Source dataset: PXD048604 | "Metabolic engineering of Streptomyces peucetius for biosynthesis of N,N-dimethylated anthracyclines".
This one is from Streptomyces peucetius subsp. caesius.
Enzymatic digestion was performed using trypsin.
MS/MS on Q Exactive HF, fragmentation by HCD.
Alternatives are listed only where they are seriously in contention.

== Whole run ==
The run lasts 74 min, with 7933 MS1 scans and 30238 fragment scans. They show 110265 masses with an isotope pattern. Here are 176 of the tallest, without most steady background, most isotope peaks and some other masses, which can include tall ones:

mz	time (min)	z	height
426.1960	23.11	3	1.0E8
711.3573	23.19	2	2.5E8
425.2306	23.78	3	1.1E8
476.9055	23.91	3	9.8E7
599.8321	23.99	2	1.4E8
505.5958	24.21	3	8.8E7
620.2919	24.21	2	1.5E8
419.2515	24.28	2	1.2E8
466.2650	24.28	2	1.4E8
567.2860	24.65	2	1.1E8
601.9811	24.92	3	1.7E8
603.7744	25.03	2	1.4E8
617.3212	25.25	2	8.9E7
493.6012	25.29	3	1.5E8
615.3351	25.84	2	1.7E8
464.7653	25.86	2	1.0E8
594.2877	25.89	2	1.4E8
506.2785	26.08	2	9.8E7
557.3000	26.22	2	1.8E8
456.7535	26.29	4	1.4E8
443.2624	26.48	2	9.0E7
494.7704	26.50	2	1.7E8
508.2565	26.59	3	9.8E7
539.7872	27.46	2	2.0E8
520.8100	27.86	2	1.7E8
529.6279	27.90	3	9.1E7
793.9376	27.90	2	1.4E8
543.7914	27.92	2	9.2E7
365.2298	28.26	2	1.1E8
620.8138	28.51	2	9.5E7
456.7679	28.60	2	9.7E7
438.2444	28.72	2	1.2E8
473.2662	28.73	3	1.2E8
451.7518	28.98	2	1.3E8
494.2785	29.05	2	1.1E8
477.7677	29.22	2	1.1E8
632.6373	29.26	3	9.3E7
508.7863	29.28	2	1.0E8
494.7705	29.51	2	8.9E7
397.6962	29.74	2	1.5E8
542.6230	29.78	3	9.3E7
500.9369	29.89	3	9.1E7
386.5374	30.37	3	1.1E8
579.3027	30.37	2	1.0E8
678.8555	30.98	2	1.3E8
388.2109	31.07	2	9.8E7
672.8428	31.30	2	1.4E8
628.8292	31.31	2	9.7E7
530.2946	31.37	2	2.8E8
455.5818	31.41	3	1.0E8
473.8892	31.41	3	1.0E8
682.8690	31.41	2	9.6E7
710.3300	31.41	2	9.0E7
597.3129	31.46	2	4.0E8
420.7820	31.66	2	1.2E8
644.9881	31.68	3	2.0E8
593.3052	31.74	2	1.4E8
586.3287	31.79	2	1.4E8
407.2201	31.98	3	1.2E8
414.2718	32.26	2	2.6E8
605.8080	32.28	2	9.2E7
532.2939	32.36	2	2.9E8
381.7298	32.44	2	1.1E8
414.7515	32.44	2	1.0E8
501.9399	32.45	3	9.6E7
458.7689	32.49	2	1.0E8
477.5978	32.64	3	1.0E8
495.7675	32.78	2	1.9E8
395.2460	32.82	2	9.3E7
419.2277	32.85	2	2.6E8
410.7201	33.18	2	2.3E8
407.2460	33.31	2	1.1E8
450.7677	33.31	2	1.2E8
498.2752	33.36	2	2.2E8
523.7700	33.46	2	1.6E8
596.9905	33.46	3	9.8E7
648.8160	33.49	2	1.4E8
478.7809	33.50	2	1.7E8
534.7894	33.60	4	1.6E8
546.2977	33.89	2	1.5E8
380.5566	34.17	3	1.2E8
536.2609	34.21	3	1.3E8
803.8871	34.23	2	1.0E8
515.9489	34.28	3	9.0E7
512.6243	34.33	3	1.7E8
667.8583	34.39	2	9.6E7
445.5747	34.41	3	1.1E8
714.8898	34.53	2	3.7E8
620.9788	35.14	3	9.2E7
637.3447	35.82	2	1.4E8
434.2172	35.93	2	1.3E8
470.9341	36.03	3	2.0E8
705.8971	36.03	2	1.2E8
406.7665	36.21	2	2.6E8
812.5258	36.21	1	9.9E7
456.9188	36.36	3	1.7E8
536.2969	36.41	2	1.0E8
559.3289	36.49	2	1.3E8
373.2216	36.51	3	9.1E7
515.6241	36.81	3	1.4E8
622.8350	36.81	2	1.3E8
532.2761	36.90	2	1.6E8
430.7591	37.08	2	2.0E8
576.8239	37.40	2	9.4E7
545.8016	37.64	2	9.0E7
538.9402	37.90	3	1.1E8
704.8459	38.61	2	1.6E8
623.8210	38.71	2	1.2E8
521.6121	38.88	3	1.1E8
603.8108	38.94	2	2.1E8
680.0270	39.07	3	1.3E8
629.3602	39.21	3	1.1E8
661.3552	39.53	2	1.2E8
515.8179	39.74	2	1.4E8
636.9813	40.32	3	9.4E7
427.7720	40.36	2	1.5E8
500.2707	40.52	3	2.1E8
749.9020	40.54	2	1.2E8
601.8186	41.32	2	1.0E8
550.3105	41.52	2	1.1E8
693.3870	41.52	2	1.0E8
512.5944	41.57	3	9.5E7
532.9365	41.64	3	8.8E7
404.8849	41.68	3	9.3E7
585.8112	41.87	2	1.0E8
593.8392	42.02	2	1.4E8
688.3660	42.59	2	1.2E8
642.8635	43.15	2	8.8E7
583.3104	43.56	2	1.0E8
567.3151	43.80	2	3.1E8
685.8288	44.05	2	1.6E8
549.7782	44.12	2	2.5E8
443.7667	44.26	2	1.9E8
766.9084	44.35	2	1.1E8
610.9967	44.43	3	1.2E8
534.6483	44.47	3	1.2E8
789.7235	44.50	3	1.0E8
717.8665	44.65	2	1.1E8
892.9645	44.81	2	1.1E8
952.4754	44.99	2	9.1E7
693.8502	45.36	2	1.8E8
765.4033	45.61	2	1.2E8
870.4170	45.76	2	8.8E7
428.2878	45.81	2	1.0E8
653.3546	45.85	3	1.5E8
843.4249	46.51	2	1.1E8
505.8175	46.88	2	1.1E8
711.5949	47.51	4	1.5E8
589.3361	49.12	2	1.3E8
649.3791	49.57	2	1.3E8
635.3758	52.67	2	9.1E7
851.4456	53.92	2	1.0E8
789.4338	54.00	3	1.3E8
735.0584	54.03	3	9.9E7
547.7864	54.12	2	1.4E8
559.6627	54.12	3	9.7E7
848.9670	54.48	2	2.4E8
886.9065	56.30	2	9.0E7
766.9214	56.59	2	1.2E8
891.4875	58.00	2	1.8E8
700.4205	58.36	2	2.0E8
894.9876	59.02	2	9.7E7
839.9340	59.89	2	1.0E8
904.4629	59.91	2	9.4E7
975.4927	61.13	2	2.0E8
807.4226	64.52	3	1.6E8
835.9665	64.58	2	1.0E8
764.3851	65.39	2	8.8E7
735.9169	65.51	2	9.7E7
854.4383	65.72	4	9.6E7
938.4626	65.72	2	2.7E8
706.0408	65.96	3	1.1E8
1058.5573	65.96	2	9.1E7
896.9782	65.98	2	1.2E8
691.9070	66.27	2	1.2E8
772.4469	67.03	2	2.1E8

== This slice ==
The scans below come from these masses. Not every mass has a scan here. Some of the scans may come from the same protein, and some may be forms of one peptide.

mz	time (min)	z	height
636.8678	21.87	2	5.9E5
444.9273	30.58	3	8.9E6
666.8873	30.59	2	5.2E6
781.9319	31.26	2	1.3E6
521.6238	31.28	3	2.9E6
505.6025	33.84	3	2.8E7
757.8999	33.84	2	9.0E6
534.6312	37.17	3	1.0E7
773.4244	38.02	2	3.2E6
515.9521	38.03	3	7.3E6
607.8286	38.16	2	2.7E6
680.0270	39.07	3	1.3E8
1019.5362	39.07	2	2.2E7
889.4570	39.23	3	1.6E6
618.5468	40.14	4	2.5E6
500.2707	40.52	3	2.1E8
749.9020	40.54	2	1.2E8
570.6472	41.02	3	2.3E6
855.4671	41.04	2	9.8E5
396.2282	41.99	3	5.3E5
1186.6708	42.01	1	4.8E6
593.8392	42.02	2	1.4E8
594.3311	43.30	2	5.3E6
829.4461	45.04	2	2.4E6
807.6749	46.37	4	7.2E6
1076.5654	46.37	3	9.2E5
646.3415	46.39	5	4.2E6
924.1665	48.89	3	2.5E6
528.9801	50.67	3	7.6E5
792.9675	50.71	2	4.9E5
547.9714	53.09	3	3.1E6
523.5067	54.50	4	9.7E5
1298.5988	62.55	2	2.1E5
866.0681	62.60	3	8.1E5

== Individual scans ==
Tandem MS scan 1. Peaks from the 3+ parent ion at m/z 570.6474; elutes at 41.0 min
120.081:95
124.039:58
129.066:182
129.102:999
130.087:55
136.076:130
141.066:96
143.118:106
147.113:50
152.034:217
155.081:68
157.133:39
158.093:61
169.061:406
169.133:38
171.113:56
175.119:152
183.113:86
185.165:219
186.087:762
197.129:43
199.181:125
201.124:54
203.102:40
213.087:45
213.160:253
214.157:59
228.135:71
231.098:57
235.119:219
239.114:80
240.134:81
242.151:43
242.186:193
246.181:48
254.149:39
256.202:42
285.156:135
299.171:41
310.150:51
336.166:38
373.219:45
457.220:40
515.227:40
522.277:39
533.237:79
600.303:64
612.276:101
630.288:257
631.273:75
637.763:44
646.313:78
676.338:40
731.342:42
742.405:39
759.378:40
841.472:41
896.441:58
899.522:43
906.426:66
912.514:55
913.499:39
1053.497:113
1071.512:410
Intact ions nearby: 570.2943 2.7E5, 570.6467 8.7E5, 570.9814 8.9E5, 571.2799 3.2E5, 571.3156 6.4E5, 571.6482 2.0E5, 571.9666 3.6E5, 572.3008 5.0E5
Peptide call: GQVIIKPGSVTPHTEF - 90%
Protein: Elongation factor Tu (tuf, A0ABY6ICY7)
Assigned peaks: 120.08 -> Imm-F | 158.09 -> a2 | 169.06 -> b2-NH3 | 186.09 -> b2 | 285.16 -> b3 | 336.17 -> internal TPH | 515.23 -> y4-H2O | 533.24 -> y4 | 600.30 -> y11²⁺ | 612.28 -> y5-H2O | 630.29 -> y5 | 731.34 -> y6 | 1053.50 -> y10-H2O | 1071.51 -> y10

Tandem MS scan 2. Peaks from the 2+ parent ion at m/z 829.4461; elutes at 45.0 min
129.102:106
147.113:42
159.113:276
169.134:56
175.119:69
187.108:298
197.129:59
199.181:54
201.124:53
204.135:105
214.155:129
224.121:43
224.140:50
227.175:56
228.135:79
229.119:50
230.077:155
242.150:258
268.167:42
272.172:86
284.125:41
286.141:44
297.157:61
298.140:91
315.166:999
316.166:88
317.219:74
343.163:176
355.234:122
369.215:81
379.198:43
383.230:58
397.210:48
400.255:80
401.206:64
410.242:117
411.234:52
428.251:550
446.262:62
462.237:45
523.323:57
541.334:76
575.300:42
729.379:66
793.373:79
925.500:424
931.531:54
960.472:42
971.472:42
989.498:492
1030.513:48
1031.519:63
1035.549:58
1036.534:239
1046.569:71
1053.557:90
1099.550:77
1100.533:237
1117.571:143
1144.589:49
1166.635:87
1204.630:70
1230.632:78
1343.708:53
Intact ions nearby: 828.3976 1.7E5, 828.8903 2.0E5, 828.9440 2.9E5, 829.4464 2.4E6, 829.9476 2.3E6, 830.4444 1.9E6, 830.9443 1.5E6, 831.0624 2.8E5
Peptide call: SVQLIQPVAM(+15.99)EEGLK - 99%
Protein: Elongation factor Tu (tuf, A0ABY6ICY7)
Assigned peaks: 129.10 -> y1-H2O | 147.11 -> y1 | 159.11 -> a2 | 169.13 -> internal PV-CO | 187.11 -> b2 | 197.13 -> internal PV | 199.18 -> internal LI-CO | 214.16 -> internal QL-CO | 227.18 -> internal LI | 228.14 -> internal VQ | 242.15 -> internal QL | 268.17 -> internal PVA | 297.16 -> b3-H2O | 298.14 -> b3-NH3 | 315.17 -> b3 | 317.22 -> y3 | 355.23 -> internal QLI | 400.26 -> a4 | 410.24 -> b4-H2O | 428.25 -> b4 | 446.26 -> y4 | 523.32 -> b5-H2O | 541.33 -> b5 | 575.30 -> y5 | 729.38 -> y7-CH4SO | 793.37 -> y7 | 925.50 -> y9-CH4SO | 989.50 -> y9 | 1053.56 -> y10-CH4SO | 1099.55 -> y10-H2O | 1100.53 -> y10-NH3 | 1166.64 -> y11-CH4SO | 1230.63 -> y11

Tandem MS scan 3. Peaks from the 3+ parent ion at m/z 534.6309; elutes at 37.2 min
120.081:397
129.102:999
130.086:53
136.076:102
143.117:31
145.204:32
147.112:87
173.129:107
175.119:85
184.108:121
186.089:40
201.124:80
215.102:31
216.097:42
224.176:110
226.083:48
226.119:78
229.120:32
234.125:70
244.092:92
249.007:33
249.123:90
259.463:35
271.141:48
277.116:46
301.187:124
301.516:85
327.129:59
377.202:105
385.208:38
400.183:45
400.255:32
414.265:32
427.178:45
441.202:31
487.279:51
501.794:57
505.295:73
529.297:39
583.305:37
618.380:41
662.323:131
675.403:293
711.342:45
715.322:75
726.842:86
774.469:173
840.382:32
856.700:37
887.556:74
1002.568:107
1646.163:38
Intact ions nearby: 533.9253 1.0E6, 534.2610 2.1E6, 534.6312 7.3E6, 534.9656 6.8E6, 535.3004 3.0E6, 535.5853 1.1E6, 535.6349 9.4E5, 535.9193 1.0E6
Peptide call: (+57.02)-VNETVDIVGIKTEK - 75%; other - 25%
Protein: Elongation factor Tu (tuf, A0ABY6ICY7), if the peptide is right
Assigned peaks: 129.10 -> a1 | 130.09 -> y1-NH3 | 147.11 -> y1 | 173.13 -> internal TV-CO | 201.12 -> internal TV | 215.10 -> internal VD | 216.10 -> internal NE-CO | 226.08 -> internal NE-H2O | 229.12 -> internal DI | 244.09 -> internal NE | 271.14 -> b2 | 377.20 -> y3 | 385.21 -> internal DIVG | 400.18 -> b3 | 400.26 -> internal GIKT | 487.28 -> y4-H2O | 501.79 -> y9²⁺ | 505.30 -> y4 | 618.38 -> y5 | 675.40 -> y6 | 715.32 -> b6 | 774.47 -> y7 | 887.56 -> y8 | 1002.57 -> y9

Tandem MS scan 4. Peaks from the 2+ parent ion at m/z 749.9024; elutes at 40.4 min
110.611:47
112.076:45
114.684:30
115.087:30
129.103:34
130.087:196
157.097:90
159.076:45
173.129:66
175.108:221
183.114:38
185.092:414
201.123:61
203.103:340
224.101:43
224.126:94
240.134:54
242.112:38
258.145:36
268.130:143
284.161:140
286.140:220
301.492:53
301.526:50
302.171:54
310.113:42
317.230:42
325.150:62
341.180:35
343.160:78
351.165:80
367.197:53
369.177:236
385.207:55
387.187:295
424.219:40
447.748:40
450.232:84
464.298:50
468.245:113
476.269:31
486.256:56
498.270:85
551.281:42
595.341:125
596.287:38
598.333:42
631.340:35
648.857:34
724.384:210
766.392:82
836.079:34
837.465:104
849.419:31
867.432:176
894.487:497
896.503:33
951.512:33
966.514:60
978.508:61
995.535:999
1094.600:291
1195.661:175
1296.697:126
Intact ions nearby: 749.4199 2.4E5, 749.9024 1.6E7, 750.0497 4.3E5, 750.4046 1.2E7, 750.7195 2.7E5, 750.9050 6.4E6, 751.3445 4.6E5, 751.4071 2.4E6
Peptide call: TTTTVTGIEMFR(+14.02)K - 90%
Protein: Elongation factor Tu (tuf, A0ABY6ICY7)
Assigned peaks: 129.10 -> y1-H2O | 130.09 -> y1-NH3 | 159.08 -> internal TG | 173.13 -> internal TV-CO | 175.11 -> a2 | 183.11 -> internal TV-H2O | 185.09 -> b2-H2O | 201.12 -> internal TV | 203.10 -> b2 | 240.13 -> internal VTG-H2O | 258.15 -> internal VTG | 284.16 -> internal TTV-H2O | 286.14 -> b3-H2O | 302.17 -> internal TTV | 317.23 -> y2 | 387.19 -> b4-H2O | 447.75 -> y7²⁺ | 464.30 -> y3 | 486.26 -> b5-H2O | 498.27 -> y8²⁺ | 595.34 -> y4 | 598.33 -> y10²⁺ | 648.86 -> y11²⁺ | 724.38 -> y5 | 837.47 -> y6 | 894.49 -> y7 | 978.51 -> y8-NH3 | 995.54 -> y8 | 1094.60 -> y9 | 1195.66 -> y10 | 1296.70 -> y11

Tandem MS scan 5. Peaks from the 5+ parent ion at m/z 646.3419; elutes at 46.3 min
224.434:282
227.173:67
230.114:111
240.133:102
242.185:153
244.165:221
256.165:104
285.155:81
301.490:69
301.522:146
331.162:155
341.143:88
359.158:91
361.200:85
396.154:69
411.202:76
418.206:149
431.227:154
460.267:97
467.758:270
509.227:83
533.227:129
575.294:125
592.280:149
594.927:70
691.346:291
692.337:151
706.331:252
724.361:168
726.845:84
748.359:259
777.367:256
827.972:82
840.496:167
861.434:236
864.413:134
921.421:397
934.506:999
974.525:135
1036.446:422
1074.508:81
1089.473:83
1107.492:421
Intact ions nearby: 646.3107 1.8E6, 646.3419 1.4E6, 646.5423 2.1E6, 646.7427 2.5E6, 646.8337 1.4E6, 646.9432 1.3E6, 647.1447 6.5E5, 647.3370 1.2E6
Peptide call: GQVIIKPGSVTPHTEFEAQAYILSKDEGGR - 90%
Protein: Elongation factor Tu (tuf, A0ABY6ICY7)
Assigned peaks: 285.16 -> b3 | 331.16 -> y6²⁺ | 418.21 -> y4 | 431.23 -> y8²⁺ | 533.23 -> y5 | 748.36 -> y7 | 861.43 -> y8 | 974.53 -> y9 | 1074.51 -> y19²⁺
Further peaks fit a co-eluting peptide: ALADGSAMDVWR/2 at m/z 646.31, with 256.17 -> b3 | 361.20 -> y2 | 460.27 -> y3 | 575.29 -> y4 | 706.33 -> y5 | 777.37 -> y6 | 921.42 -> y8 | 1036.45 -> y9 | 1107.49 -> y10

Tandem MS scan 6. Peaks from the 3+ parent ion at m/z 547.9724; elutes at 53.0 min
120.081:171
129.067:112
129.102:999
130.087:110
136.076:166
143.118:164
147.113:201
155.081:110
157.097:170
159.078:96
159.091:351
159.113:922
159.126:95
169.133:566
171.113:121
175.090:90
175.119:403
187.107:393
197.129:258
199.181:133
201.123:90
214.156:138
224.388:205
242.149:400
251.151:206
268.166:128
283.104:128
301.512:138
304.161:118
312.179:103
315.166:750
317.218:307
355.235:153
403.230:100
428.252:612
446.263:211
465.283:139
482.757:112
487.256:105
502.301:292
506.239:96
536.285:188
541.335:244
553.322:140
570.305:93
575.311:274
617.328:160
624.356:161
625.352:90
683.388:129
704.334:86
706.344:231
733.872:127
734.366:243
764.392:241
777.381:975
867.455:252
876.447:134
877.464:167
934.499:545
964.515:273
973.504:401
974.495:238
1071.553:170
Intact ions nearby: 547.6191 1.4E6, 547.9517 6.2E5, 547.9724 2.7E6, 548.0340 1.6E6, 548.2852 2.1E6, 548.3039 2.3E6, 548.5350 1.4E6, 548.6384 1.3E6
Compared with scan 2, the neutral mass is about 15.98 Da lighter. Recurring here: that scan's b2, b3, b4, b5, y1, y3 and y4. Shifted by that mass: scan 2's y7 to 777.38, y9 to 973.50.
Peptide call: SVQLIQPVAMEEGLK - 90%
Protein: Elongation factor Tu (tuf, A0ABY6ICY7)
Assigned peaks: 129.10 -> y1-H2O | 130.09 -> y1-NH3 | 147.11 -> y1 | 159.11 -> y3²⁺ | 187.11 -> b2 | 268.17 -> internal PVA | 315.17 -> b3 | 317.22 -> y3 | 355.24 -> internal QLI | 428.25 -> b4 | 446.26 -> y4 | 487.26 -> y9²⁺ | 541.34 -> b5 | 706.34 -> y6 | 777.38 -> y7 | 876.45 -> y8 | 973.50 -> y9

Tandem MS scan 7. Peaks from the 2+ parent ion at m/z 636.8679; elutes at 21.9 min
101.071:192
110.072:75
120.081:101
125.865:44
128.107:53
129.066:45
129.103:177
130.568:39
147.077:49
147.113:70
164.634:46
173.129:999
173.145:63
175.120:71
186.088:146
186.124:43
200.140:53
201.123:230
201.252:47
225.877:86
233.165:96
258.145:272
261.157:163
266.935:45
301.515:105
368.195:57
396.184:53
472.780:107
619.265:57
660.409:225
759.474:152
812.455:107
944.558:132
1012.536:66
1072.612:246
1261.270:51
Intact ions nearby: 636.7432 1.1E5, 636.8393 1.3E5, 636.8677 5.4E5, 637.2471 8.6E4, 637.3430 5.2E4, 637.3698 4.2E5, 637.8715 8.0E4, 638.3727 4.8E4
Peptide call: TVGAGQVTK(+57.02)INK - 70%; other - 30%
Protein: Elongation factor Tu (tuf, A0ABY6ICY7), if the peptide is right
Assigned peaks: 101.07 -> Imm-Q | 129.07 -> internal GA | 129.10 -> y1-H2O | 147.11 -> y1 | 173.13 -> a2 | 186.09 -> internal GQ | 201.12 -> b2 | 258.15 -> b3 | 261.16 -> y2 | 368.20 -> b5-H2O | 472.78 -> y8²⁺ | 660.41 -> y5 | 759.47 -> y6 | 944.56 -> y8 | 1072.61 -> y10

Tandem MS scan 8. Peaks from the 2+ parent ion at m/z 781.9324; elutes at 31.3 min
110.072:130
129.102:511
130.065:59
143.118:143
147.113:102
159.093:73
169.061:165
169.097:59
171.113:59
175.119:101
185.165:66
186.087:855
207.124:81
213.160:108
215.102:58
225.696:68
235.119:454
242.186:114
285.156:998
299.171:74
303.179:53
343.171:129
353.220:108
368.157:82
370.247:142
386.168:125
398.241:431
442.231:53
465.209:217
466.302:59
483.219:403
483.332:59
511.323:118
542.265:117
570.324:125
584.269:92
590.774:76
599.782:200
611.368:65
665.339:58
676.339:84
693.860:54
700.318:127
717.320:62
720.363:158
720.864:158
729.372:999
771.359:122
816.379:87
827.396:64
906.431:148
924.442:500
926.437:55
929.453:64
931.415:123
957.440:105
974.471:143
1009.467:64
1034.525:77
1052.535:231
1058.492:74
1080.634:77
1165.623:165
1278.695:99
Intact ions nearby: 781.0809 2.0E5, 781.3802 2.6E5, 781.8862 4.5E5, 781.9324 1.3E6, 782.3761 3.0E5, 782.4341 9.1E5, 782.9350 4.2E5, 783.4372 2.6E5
Relative to scan 1, the neutral mass is about 147.07 Da lighter. Recurring here: scan 1's b2 and b3. Moved by the same mass: scan 1's y4 to 386.17 (y3 here), y5 to 483.22 (y4 here), y6 to 584.27 (y5 here), y10 to 924.44 (y9 here).
Peptide call: GQVIIKPGSVTPHTE - 99%
Protein: Elongation factor Tu (tuf, A0ABY6ICY7)
Assigned peaks: 110.07 -> Imm-H | 169.06 -> b2-NH3 | 185.17 -> internal VI-CO | 186.09 -> b2 | 207.12 -> internal PH-CO | 213.16 -> internal VI | 235.12 -> internal PH | 242.19 -> internal IK | 285.16 -> b3 | 368.16 -> y3-H2O | 370.25 -> a4 | 386.17 -> y3 | 398.24 -> b4 | 442.23 -> internal PGSVT | 465.21 -> y4-H2O | 483.22 -> y4 | 483.33 -> a5 | 511.32 -> b5 | 584.27 -> y5 | 827.40 -> y8 | 906.43 -> y9-H2O | 924.44 -> y9 | 1034.53 -> y10-H2O | 1052.54 -> y10 | 1080.63 -> b11 | 1165.62 -> y11 | 1278.70 -> y12

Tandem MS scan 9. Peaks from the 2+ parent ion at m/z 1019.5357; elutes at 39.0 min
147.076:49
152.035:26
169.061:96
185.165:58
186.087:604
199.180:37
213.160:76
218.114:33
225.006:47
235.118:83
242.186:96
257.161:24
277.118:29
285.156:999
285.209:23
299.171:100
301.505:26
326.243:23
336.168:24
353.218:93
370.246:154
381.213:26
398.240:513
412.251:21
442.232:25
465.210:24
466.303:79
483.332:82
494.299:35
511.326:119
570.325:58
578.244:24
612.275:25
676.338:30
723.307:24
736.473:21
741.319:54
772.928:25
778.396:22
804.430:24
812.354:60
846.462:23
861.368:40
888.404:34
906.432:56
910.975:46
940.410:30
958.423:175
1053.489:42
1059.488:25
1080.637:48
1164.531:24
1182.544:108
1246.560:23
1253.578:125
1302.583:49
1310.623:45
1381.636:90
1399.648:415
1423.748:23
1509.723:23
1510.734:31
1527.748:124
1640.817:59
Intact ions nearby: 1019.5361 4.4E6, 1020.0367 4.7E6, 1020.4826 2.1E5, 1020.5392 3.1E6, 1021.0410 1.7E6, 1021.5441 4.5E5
Compared with scan 1, this peptide measures about 328.14 Da heavier. Recurring here: that scan's b2 and b3. Moved by the same mass: scan 1's y4 to 861.37 (y7 here), y5 to 958.42 (y8 here), y6 to 1059.49 (y9 here), y10 to 1399.65 (y13 here).
Peptide call: GQVIIKPGSVTPHTEFEAQ - 99%
Protein: Elongation factor Tu (tuf, A0ABY6ICY7)
Assigned peaks: 147.08 -> y1 | 169.06 -> b2-NH3 | 185.17 -> internal VI-CO | 186.09 -> b2 | 213.16 -> internal VI | 218.11 -> y2 | 235.12 -> internal PH | 242.19 -> internal IK | 257.16 -> a3 | 277.12 -> internal EF | 285.16 -> b3 | 326.24 -> internal VII | 336.17 -> internal TPH | 370.25 -> a4 | 381.21 -> b4-NH3 | 398.24 -> b4 | 442.23 -> internal PGSVT | 465.21 -> internal PHTE | 483.33 -> a5 | 494.30 -> b5-NH3 | 511.33 -> b5 | 612.28 -> internal PHTEF | 736.47 -> b7 | 741.32 -> internal PHTEFE | 772.93 -> b15²⁺ | 846.46 -> b16²⁺ | 861.37 -> y7 | 910.98 -> b17²⁺ | 940.41 -> y8-H2O | 958.42 -> y8 | 1059.49 -> y9 | 1080.64 -> b11 | 1302.58 -> y12 | 1381.64 -> y13-H2O | 1399.65 -> y13 | 1509.72 -> y14-H2O | 1510.73 -> y14-NH3 | 1527.75 -> y14 | 1640.82 -> y15

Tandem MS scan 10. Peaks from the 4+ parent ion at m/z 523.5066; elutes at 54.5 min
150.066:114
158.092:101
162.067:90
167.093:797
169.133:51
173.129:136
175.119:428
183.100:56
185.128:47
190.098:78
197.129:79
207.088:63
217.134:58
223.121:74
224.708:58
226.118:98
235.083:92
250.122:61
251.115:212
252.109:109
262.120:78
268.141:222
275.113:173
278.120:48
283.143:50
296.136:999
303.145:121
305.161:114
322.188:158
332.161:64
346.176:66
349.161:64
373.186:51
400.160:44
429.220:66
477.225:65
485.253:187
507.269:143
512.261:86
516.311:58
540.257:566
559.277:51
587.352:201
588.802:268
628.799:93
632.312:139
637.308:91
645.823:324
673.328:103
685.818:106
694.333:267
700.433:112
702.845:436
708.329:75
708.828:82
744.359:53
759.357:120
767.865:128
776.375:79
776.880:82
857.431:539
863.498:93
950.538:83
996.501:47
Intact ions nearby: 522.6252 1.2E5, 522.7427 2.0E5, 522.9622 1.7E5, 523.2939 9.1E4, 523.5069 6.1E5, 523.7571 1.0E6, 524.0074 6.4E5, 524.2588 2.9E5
Peptide call: (+57.02)-HTPFFNNYRPQFYFR - 65%; H(+57.02)TPFFNNYRPQFYFR - 5%; other - 30%
The doubt is over which residue is modified.
Protein: Elongation factor Tu (tuf, A0ABY6ICY7), if the peptide is right
Assigned peaks, taking the likeliest candidate: 158.09 -> y1-NH3 | 167.09 -> a1 | 175.12 -> y1 | 226.12 -> internal PQ | 262.12 -> internal FN | 268.14 -> a2 | 296.14 -> b2 | 305.16 -> y2-NH3 | 322.19 -> y2 | 346.18 -> internal TPF | 373.19 -> internal PQF | 429.22 -> y6²⁺ | 485.25 -> y3 | 507.27 -> y7²⁺ | 512.26 -> a4 | 540.26 -> b4 | 588.80 -> y8²⁺ | 637.31 -> y9-NH3²⁺ | 645.82 -> y9²⁺ | 694.33 -> y10-NH3²⁺ | 702.85 -> y10²⁺ | 767.87 -> y11-NH3²⁺ | 776.38 -> y11²⁺ | 776.88 -> y11²⁺ isotope | 857.43 -> y6 | 996.50 -> y7-NH3

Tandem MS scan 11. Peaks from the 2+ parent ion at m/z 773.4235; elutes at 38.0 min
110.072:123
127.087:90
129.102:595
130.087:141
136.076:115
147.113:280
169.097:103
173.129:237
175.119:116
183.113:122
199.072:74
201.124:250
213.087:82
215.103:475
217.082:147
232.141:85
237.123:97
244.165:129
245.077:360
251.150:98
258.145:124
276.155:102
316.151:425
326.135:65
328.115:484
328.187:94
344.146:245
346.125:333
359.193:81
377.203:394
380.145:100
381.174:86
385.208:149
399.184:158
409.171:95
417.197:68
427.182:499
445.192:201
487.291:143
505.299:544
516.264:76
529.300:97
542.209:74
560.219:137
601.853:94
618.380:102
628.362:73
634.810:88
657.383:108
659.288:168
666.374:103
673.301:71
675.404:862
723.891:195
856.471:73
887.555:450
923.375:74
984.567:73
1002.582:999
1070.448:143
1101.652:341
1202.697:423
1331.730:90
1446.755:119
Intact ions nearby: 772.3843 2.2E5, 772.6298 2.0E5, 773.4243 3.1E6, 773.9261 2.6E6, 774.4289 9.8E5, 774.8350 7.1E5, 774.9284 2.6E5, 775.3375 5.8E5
Peptide call: VN(+0.98)ETVDIVGIKTEK - 99%
Protein: Elongation factor Tu (tuf, A0ABY6ICY7)
Assigned peaks: 129.10 -> y1-H2O | 130.09 -> y1-NH3 | 147.11 -> y1 | 173.13 -> internal TV-CO | 183.11 -> internal TV-H2O | 201.12 -> internal TV | 215.10 -> b2 | 217.08 -> internal N(+0.98)E-CO | 245.08 -> internal N(+0.98)E | 258.15 -> y2-H2O | 276.16 -> y2 | 316.15 -> a3 | 326.14 -> b3-H2O | 328.12 -> internal N(+0.98)ET-H2O | 328.19 -> internal VDI | 344.15 -> b3 | 346.13 -> internal N(+0.98)ET | 359.19 -> y3-H2O | 377.20 -> y3 | 385.21 -> internal DIVG | 417.20 -> a4 | 427.18 -> b4-H2O | 445.19 -> b4 | 487.29 -> y4-H2O | 505.30 -> y4 | 601.85 -> y11²⁺ | 618.38 -> y5 | 659.29 -> b6 | 666.37 -> y12²⁺ | 675.40 -> y6 | 723.89 -> y13²⁺ | 887.56 -> y8 | 984.57 -> y9-H2O | 1002.58 -> y9 | 1101.65 -> y10 | 1202.70 -> y11 | 1331.73 -> y12 | 1446.76 -> y13

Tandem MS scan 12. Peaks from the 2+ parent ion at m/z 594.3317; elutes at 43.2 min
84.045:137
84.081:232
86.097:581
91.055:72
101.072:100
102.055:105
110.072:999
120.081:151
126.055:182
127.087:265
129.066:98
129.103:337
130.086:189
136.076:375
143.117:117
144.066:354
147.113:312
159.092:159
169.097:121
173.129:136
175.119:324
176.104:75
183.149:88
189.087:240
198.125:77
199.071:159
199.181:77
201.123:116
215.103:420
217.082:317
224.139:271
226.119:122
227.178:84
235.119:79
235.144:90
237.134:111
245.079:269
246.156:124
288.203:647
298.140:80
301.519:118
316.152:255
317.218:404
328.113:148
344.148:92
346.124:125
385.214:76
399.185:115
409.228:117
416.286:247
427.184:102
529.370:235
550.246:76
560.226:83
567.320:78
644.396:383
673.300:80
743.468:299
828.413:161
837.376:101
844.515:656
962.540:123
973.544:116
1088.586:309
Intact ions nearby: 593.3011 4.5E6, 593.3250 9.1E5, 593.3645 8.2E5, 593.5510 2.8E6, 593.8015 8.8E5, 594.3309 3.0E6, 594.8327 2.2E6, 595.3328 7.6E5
Relative to scan 11, this peptide measures about 358.18 Da lighter. Shared peaks include scan 11's b2, b3 and y1. Moved by the same mass: scan 11's y6 to 317.22 (y3 here), y8 to 529.37 (y5 here), y9 to 644.40 (y6 here), y10 to 743.47 (y7 here), y11 to 844.52 (y8 here).
Peptide call: VN(+0.98)ETVDIVGIK - 99%
Protein: Elongation factor Tu (tuf, A0ABY6ICY7)
Assigned peaks: 84.05 -> Imm-E-H2O | 84.08 -> Imm-K-NH3 | 86.10 -> Imm-L/I | 102.06 -> Imm-E | 129.10 -> y1-H2O | 130.09 -> y1-NH3 | 147.11 -> y1 | 215.10 -> b2 | 316.15 -> a3 | 317.22 -> y3 | 328.11 -> internal N(+0.98)ET-H2O | 344.15 -> b3 | 346.12 -> internal N(+0.98)ET | 416.29 -> y4 | 427.18 -> b4-H2O | 529.37 -> y5 | 644.40 -> y6 | 743.47 -> y7 | 844.52 -> y8 | 1088.59 -> y10

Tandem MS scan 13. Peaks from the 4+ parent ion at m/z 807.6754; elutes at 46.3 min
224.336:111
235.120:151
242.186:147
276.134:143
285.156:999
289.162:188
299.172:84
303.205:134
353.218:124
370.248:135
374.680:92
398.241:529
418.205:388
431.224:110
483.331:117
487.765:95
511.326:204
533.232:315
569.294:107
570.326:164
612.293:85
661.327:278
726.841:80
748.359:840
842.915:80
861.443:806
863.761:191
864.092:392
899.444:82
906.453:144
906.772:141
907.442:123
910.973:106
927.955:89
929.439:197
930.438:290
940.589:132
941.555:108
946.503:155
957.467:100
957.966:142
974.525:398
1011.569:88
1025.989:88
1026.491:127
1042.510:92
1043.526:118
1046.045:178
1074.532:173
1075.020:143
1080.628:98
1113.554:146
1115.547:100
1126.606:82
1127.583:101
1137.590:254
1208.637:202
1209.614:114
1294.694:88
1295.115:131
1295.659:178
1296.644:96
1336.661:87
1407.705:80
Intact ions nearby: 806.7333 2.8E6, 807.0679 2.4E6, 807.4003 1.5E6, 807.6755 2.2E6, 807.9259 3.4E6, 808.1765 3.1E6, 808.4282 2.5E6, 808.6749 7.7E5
The same neutral mass as scan 5, at another charge and at about the same time. The peaks in common include scan 5's b3, y4, y5, y7, y8, y8²⁺, y9 and y19²⁺.
Peptide call: GQVIIKPGSVTPHTEFEAQAYILSKDEGGR - 99%
Protein: Elongation factor Tu (tuf, A0ABY6ICY7)
Assigned peaks: 235.12 -> internal PH | 242.19 -> internal IK | 285.16 -> b3 | 289.16 -> y3 | 370.25 -> a4 | 374.68 -> y7²⁺ | 398.24 -> b4 | 418.21 -> y4 | 431.22 -> y8²⁺ | 483.33 -> a5 | 487.77 -> y9²⁺ | 511.33 -> b5 | 533.23 -> y5 | 569.29 -> y10²⁺ | 661.33 -> y6 | 748.36 -> y7 | 861.44 -> y8 | 863.76 -> y24³⁺ | 864.09 -> y24³⁺ isotope | 906.45 -> y25³⁺ | 910.97 -> b17²⁺ | 946.50 -> b18²⁺ | 957.47 -> y17²⁺ | 957.97 -> y17²⁺ isotope | 974.53 -> y9 | 1025.99 -> y18²⁺ | 1026.49 -> y18²⁺ isotope | 1046.05 -> b20²⁺ | 1074.53 -> y19²⁺ | 1080.63 -> b11 | 1127.58 -> b21²⁺ | 1137.59 -> y10 | 1208.64 -> y11 | 1295.12 -> y24²⁺ | 1336.66 -> y12 | 1407.71 -> y13

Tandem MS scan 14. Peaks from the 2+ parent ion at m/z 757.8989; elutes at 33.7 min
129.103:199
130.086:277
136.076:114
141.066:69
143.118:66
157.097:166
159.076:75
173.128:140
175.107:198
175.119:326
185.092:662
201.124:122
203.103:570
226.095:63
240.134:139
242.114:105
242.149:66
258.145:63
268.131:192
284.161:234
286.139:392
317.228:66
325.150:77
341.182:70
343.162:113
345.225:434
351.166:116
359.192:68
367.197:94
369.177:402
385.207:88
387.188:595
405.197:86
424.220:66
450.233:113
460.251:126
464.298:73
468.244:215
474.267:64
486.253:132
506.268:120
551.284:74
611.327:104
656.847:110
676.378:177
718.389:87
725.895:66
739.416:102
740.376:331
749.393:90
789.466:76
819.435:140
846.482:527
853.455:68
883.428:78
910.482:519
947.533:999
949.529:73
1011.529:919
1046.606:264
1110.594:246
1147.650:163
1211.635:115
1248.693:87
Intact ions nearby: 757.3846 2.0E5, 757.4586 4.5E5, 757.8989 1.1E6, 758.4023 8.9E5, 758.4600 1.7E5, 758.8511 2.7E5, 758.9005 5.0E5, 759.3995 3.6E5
Relative to scan 4, this peptide measures about 15.99 Da heavier. The peaks in common include scan 4's b2, y2 and y3. Shifted by that mass: that scan's y4 to 611.33, y5 to 740.38, y6 to 853.46, y7 to 910.48, y8 to 1011.53.
Peptide call: TTTTVTGIEM(+15.99)FR(+14.02)K - 85%; other - 15%
Protein: Elongation factor Tu (tuf, A0ABY6ICY7)
Assigned peaks: 129.10 -> y1-H2O | 130.09 -> y1-NH3 | 141.07 -> internal TG-H2O | 159.08 -> internal TG | 173.13 -> internal TV-CO | 175.11 -> a2 | 185.09 -> b2-H2O | 201.12 -> internal TV | 203.10 -> b2 | 240.13 -> internal VTG-H2O | 258.15 -> internal VTG | 286.14 -> b3-H2O | 317.23 -> y2 | 359.19 -> internal TVTG | 387.19 -> b4-H2O | 405.20 -> b4 | 464.30 -> y3 | 474.27 -> y8-CH4SO²⁺ | 486.25 -> b5-H2O | 506.27 -> y8²⁺ | 611.33 -> y4 | 656.85 -> y11²⁺ | 676.38 -> y5-CH4SO | 725.90 -> p-CH4SO²⁺ | 740.38 -> y5 | 749.39 -> p-NH3²⁺ | 846.48 -> y7-CH4SO | 853.46 -> y6 | 910.48 -> y7 | 947.53 -> y8-CH4SO | 1011.53 -> y8 | 1110.59 -> y9 | 1147.65 -> y10-CH4SO | 1211.64 -> y10 | 1248.69 -> y11-CH4SO

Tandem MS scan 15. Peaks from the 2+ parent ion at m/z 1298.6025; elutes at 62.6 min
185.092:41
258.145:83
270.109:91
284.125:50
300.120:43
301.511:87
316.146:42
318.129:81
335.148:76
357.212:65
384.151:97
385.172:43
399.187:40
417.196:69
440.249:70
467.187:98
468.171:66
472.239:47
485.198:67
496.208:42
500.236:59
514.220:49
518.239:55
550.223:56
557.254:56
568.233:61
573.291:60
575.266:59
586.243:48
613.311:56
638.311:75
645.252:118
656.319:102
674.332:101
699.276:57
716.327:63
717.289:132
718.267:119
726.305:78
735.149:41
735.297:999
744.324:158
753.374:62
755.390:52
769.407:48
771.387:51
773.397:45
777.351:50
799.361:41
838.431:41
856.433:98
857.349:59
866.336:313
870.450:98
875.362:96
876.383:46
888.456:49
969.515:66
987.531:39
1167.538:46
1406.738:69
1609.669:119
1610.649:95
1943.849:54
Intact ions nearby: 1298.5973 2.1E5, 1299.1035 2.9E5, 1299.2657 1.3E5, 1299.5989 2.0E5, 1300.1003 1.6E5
Peptide call: TTDVTGVVTLPEGTEMVMPGDNTTM - 90%
Protein: Elongation factor Tu (tuf, A0ABY6ICY7)
Assigned peaks: 185.09 -> b2-H2O | 258.15 -> internal VTG | 270.11 -> internal PGD | 284.13 -> internal PEG | 300.12 -> b3-H2O | 318.13 -> b3 | 357.21 -> internal VTGV | 384.15 -> internal PGDN | 385.17 -> internal PEGT | 399.19 -> b4-H2O | 417.20 -> b4 | 485.20 -> internal PGDNT | 500.24 -> b5-H2O | 518.24 -> b5 | 557.25 -> b6-H2O | 575.27 -> b6 | 586.24 -> internal PGDNTT | 645.25 -> internal PEGTEM | 656.32 -> b7-H2O | 674.33 -> b7 | 717.29 -> y7-H2O | 718.27 -> y7-NH3 | 735.30 -> y7 | 755.39 -> b8-H2O | 773.40 -> b8 | 856.43 -> b9-H2O | 866.34 -> y8 | 969.52 -> b10-H2O | 987.53 -> b10

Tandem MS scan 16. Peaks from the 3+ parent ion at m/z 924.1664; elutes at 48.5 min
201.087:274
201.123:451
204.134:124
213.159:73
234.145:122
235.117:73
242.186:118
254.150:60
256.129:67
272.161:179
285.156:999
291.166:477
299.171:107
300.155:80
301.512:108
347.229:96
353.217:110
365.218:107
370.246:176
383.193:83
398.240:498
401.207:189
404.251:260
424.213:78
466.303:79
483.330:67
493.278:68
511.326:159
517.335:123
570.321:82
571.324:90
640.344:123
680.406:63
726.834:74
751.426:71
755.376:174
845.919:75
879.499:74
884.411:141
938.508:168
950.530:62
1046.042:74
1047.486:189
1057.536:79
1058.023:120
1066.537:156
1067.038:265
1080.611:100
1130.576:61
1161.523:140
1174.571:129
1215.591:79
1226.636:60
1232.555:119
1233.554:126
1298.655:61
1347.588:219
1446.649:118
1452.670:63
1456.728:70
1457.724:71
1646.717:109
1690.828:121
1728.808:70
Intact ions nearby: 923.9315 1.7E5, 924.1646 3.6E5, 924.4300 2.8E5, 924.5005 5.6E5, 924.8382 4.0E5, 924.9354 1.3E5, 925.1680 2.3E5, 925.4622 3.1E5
Peptide call: no confident match

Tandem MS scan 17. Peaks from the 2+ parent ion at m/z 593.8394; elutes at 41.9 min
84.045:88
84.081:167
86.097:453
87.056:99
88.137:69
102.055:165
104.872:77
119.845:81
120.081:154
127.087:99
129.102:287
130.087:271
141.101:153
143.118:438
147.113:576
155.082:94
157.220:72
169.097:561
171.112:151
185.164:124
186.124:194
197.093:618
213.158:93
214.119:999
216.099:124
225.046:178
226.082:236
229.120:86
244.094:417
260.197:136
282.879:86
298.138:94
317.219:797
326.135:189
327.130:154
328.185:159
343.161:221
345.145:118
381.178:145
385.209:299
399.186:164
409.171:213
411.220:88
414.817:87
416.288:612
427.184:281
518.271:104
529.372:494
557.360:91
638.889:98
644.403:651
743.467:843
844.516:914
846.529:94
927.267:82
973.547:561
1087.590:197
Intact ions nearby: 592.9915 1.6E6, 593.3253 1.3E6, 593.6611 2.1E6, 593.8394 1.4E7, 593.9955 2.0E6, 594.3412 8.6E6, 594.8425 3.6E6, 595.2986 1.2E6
Compared with scan 12, the neutral mass is about 0.98 Da lighter. Shared peaks include that scan's y1, y3, y4, y5, y6, y7 and y8. Moved by the same mass: scan 12's b2 to 214.12, b3 to 343.16.
Peptide call: VNETVDIVGIK - 99%
Protein: Elongation factor Tu (tuf, A0ABY6ICY7)
Assigned peaks: 84.05 -> Imm-E-H2O | 84.08 -> Imm-K-NH3 | 86.10 -> Imm-L/I | 87.06 -> Imm-N | 102.06 -> Imm-E | 129.10 -> y1-H2O | 130.09 -> y1-NH3 | 143.12 -> internal GI-CO | 147.11 -> y1 | 171.11 -> internal GI | 185.16 -> internal IV-CO | 186.12 -> a2 | 197.09 -> b2-NH3 | 213.16 -> internal IV | 214.12 -> b2 | 216.10 -> internal NE-CO | 226.08 -> internal NE-H2O | 229.12 -> internal DI | 244.09 -> internal NE | 260.20 -> y2 | 317.22 -> y3 | 326.14 -> b3-NH3 | 328.19 -> internal VDI | 343.16 -> b3 | 385.21 -> internal DIVG | 416.29 -> y4 | 427.18 -> b4-NH3 | 529.37 -> y5 | 644.40 -> y6 | 743.47 -> y7 | 844.52 -> y8

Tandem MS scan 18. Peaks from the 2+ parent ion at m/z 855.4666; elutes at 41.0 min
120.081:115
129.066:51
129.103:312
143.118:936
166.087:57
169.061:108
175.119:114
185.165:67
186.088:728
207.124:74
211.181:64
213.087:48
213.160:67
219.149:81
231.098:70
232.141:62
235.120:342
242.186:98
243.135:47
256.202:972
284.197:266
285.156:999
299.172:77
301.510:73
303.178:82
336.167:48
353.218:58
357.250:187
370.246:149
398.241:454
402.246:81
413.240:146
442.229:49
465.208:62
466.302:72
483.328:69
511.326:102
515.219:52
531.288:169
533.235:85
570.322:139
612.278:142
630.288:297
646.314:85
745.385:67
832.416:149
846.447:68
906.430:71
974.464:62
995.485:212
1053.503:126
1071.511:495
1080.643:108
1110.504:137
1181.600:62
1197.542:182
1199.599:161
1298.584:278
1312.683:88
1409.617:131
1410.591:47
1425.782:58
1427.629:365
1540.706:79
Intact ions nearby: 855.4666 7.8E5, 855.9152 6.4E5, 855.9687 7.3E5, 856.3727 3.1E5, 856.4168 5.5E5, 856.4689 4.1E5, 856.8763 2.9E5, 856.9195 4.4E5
Same neutral mass as scan 1, at another charge and at about the same time. Shared peaks include scan 1's b2, b3, y4, y5 and y10.
Peptide call: GQVIIKPGSVTPHTEF - 99%
Protein: Elongation factor Tu (tuf, A0ABY6ICY7)
Assigned peaks: 120.08 -> Imm-F | 166.09 -> y1 | 169.06 -> b2-NH3 | 186.09 -> b2 | 285.16 -> b3 | 336.17 -> internal TPH | 370.25 -> a4 | 398.24 -> b4 | 442.23 -> internal PGSVT | 465.21 -> internal PHTE | 483.33 -> a5 | 511.33 -> b5 | 515.22 -> y4-H2O | 533.24 -> y4 | 612.28 -> y5-H2O | 630.29 -> y5 | 974.46 -> y9 | 1053.50 -> y10-H2O | 1071.51 -> y10 | 1080.64 -> b11 | 1181.60 -> y11-H2O | 1199.60 -> y11 | 1312.68 -> y12 | 1425.78 -> y13

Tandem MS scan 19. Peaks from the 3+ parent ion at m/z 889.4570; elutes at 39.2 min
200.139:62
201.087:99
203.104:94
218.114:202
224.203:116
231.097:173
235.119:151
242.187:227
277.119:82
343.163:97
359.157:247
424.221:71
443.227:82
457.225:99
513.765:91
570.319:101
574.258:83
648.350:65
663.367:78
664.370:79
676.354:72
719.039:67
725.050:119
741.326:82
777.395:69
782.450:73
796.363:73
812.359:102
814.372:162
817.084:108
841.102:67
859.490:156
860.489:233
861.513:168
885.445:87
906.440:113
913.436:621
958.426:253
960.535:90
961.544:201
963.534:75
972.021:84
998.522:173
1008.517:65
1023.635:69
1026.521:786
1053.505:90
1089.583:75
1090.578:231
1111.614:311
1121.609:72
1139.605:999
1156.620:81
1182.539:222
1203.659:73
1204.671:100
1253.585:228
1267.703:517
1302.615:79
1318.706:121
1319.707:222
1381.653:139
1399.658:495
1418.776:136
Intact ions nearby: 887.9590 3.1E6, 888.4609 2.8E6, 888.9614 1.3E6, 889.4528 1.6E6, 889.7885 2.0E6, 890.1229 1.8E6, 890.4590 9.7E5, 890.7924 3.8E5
Compared with scan 9, this peptide measures about 628.29 Da heavier. The peaks in common include scan 9's y2, y8 and y13. Moved by the same mass: scan 9's b2 to 814.37 (b7 here), b3 to 913.44 (b8 here), b4 to 1026.52 (b9 here), b5 to 1139.61 (b10 here).
Peptide call: EDVERGQVIIKPGSVTPHTEFEAQ - 90%
Protein: Elongation factor Tu (tuf, A0ABY6ICY7)
Assigned peaks: 201.09 -> y2-NH3 | 203.10 -> internal TE-CO | 218.11 -> y2 | 231.10 -> internal TE | 235.12 -> internal PH | 242.19 -> internal IK | 277.12 -> internal EF | 457.23 -> b8²⁺ | 513.77 -> b9²⁺ | 741.33 -> internal PHTEFE | 796.36 -> b7-H2O | 814.37 -> b7 | 885.45 -> a8 | 913.44 -> b8 | 958.43 -> y8 | 972.02 -> b18²⁺ | 998.52 -> a9 | 1008.52 -> b9-H2O | 1026.52 -> b9 | 1111.61 -> a10 | 1121.61 -> b10-H2O | 1139.61 -> b10 | 1267.70 -> b11 | 1381.65 -> y13-H2O | 1399.66 -> y13

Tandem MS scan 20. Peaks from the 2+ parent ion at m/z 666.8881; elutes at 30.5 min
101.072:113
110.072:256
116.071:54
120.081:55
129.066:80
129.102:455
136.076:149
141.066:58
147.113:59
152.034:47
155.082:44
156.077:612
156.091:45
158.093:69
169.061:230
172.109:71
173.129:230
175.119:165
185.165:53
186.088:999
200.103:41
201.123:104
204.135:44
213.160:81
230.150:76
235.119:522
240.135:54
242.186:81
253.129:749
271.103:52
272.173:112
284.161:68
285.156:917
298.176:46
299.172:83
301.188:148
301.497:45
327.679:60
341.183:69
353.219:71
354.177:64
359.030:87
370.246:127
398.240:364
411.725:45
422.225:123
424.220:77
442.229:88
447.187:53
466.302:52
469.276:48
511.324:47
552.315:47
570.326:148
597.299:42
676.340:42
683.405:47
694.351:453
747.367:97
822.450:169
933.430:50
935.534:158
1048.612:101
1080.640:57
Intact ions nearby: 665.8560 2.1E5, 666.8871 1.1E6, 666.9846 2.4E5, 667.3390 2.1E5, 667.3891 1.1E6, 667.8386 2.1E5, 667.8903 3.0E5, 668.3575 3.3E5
Compared with scan 8, the neutral mass is about 230.09 Da lighter. The peaks in common include that scan's b2, b3, b4, b5 and b11. Shifted by that mass: scan 8's y3 to 156.08 (y1 here), y4 to 253.13 (y2 here), y5 to 354.18 (y3 here), y8 to 597.30 (y6 here), y9 to 694.35 (y7 here).
Peptide call: GQVIIKPGSVTPH - 99%
Protein: Elongation factor Tu (tuf, A0ABY6ICY7)
Assigned peaks: 101.07 -> Imm-Q | 110.07 -> Imm-H | 155.08 -> internal PG | 156.08 -> y1 | 158.09 -> a2 | 169.06 -> b2-NH3 | 173.13 -> internal VT-CO | 185.17 -> internal VI-CO | 186.09 -> b2 | 201.12 -> internal VT | 213.16 -> internal VI | 235.12 -> y2-H2O | 242.19 -> internal IK | 253.13 -> y2 | 285.16 -> b3 | 298.18 -> internal VTP | 341.18 -> internal PGSV | 354.18 -> y3 | 370.25 -> a4 | 398.24 -> b4 | 411.73 -> y8²⁺ | 442.23 -> internal PGSVT | 511.32 -> b5 | 597.30 -> y6 | 676.34 -> y7-H2O | 694.35 -> y7 | 822.45 -> y8 | 935.53 -> y9 | 1048.61 -> y10 | 1080.64 -> b11

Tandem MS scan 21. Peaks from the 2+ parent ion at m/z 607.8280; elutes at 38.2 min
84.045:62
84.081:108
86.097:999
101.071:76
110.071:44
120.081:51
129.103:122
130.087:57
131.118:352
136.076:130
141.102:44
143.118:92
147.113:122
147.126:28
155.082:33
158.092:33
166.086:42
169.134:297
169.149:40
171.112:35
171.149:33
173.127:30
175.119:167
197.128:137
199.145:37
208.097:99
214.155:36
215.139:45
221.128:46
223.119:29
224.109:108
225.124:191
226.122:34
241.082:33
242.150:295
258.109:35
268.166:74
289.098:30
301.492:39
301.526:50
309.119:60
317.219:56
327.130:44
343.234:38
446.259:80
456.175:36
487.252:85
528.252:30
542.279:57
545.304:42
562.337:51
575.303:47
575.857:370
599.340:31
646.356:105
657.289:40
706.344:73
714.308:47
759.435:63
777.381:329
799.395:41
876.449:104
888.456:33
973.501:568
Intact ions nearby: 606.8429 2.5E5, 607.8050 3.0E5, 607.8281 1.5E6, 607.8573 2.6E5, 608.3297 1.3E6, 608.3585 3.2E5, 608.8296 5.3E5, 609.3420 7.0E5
Compared with scan 6, the neutral mass is about 427.25 Da lighter. Recurring here: scan 6's y1, y3, y4, y6, y7, y8, y9 and y9²⁺.
Peptide call: IQPVAMEEGLK - 99%
Protein: Elongation factor Tu (tuf, A0ABY6ICY7)
Assigned peaks: 84.05 -> Imm-E-H2O | 84.08 -> Imm-K-NH3 | 86.10 -> Imm-L/I | 101.07 -> Imm-Q | 129.10 -> y1-H2O | 130.09 -> y1-NH3 | 143.12 -> internal VA-CO | 147.11 -> y1 | 169.13 -> internal PV-CO | 171.11 -> internal VA | 197.13 -> internal PV | 214.16 -> a2 | 225.12 -> b2-NH3 | 242.15 -> b2 | 268.17 -> internal PVA | 317.22 -> y3 | 446.26 -> y4 | 487.25 -> y9²⁺ | 528.25 -> internal PVAME | 542.28 -> y10-H2O²⁺ | 575.30 -> y5 | 657.29 -> internal PVAMEE | 706.34 -> y6 | 777.38 -> y7 | 876.45 -> y8 | 973.50 -> y9

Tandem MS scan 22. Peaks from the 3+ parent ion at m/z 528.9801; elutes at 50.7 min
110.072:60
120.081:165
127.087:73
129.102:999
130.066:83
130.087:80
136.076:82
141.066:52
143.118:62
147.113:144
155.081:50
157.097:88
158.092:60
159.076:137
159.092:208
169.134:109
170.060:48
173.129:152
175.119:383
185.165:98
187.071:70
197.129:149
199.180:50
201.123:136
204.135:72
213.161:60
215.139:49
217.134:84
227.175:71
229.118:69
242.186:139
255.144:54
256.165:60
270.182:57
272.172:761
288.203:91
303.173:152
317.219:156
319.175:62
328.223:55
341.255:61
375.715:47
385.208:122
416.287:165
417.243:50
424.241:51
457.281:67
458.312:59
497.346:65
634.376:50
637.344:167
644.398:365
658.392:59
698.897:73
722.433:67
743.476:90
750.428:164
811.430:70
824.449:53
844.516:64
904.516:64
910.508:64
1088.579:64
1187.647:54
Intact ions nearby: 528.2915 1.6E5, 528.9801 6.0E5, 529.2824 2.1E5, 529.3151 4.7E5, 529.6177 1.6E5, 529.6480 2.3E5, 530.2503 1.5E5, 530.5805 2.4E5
Relative to scan 12, this peptide measures about 397.27 Da heavier. The peaks in common include that scan's y1, y3, y4, y6, y8 and y10.
Peptide call: GVLKVN(+0.98)ETVDIVGIK - 95%
Protein: Elongation factor Tu (tuf, A0ABY6ICY7)
Assigned peaks: 129.10 -> a2 | 130.09 -> y1-NH3 | 147.11 -> y1 | 157.10 -> b2 | 242.19 -> a3 | 270.18 -> b3 | 317.22 -> y3 | 341.26 -> internal VLK | 385.21 -> internal DIVG | 416.29 -> y4 | 497.35 -> b5 | 644.40 -> y6 | 824.45 -> b8-H2O | 844.52 -> y8 | 1088.58 -> y10 | 1187.65 -> y11

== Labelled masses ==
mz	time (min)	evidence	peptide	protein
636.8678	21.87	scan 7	TVGAGQVTK(+57.02)INK (uncertain)	tuf, if the peptide is right
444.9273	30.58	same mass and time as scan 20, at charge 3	GQVIIKPGSVTPH	tuf
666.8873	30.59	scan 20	GQVIIKPGSVTPH	tuf
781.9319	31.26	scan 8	GQVIIKPGSVTPHTE	tuf
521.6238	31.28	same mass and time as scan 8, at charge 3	GQVIIKPGSVTPHTE	tuf
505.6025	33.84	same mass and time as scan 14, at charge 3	TTTTVTGIEM(+15.99)FR(+14.02)K	tuf
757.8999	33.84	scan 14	TTTTVTGIEM(+15.99)FR(+14.02)K	tuf
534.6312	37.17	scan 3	(+57.02)-VNETVDIVGIKTEK (uncertain)	tuf, if the peptide is right
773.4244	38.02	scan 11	VN(+0.98)ETVDIVGIKTEK	tuf
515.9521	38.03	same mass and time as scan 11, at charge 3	VN(+0.98)ETVDIVGIKTEK	tuf
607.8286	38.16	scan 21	IQPVAMEEGLK	tuf
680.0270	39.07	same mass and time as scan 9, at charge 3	GQVIIKPGSVTPHTEFEAQ	tuf
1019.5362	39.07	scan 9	GQVIIKPGSVTPHTEFEAQ	tuf
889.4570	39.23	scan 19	EDVERGQVIIKPGSVTPHTEFEAQ	tuf
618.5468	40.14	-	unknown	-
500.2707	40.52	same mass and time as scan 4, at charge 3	TTTTVTGIEMFR(+14.02)K	tuf
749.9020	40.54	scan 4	TTTTVTGIEMFR(+14.02)K	tuf
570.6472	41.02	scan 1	GQVIIKPGSVTPHTEF	tuf
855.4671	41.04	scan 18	GQVIIKPGSVTPHTEF	tuf
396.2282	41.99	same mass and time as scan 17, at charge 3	VNETVDIVGIK	tuf
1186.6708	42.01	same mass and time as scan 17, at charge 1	VNETVDIVGIK	tuf
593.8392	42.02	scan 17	VNETVDIVGIK	tuf
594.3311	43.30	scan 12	VN(+0.98)ETVDIVGIK	tuf
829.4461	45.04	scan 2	SVQLIQPVAM(+15.99)EEGLK	tuf
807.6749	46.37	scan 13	GQVIIKPGSVTPHTEFEAQAYILSKDEGGR	tuf
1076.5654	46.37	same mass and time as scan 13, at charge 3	GQVIIKPGSVTPHTEFEAQAYILSKDEGGR	tuf
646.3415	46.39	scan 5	GQVIIKPGSVTPHTEFEAQAYILSKDEGGR	tuf
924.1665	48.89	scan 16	unknown	-
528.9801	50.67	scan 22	GVLKVN(+0.98)ETVDIVGIK	tuf
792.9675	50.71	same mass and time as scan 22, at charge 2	GVLKVN(+0.98)ETVDIVGIK	tuf
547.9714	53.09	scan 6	SVQLIQPVAMEEGLK	tuf
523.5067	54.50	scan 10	(+57.02)-HTPFFNNYRPQFYFR (uncertain)	tuf, if the peptide is right
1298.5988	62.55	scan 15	TTDVTGVVTLPEGTEMVMPGDNTTM	tuf
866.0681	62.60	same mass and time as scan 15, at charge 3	TTDVTGVVTLPEGTEMVMPGDNTTM	tuf

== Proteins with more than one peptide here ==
- Scans 1, 2, 4, 5, 6, 8, 9, 11, 12, 13, 14, 15, 17, 18, 19, 20, 21 and 22: 13 peptides of Elongation factor Tu (tuf, A0ABY6ICY7). These scans cover residues 237-267, 288-322 and 338-377 of its 397 residues. Scans 3, 7 and 10 may belong here too.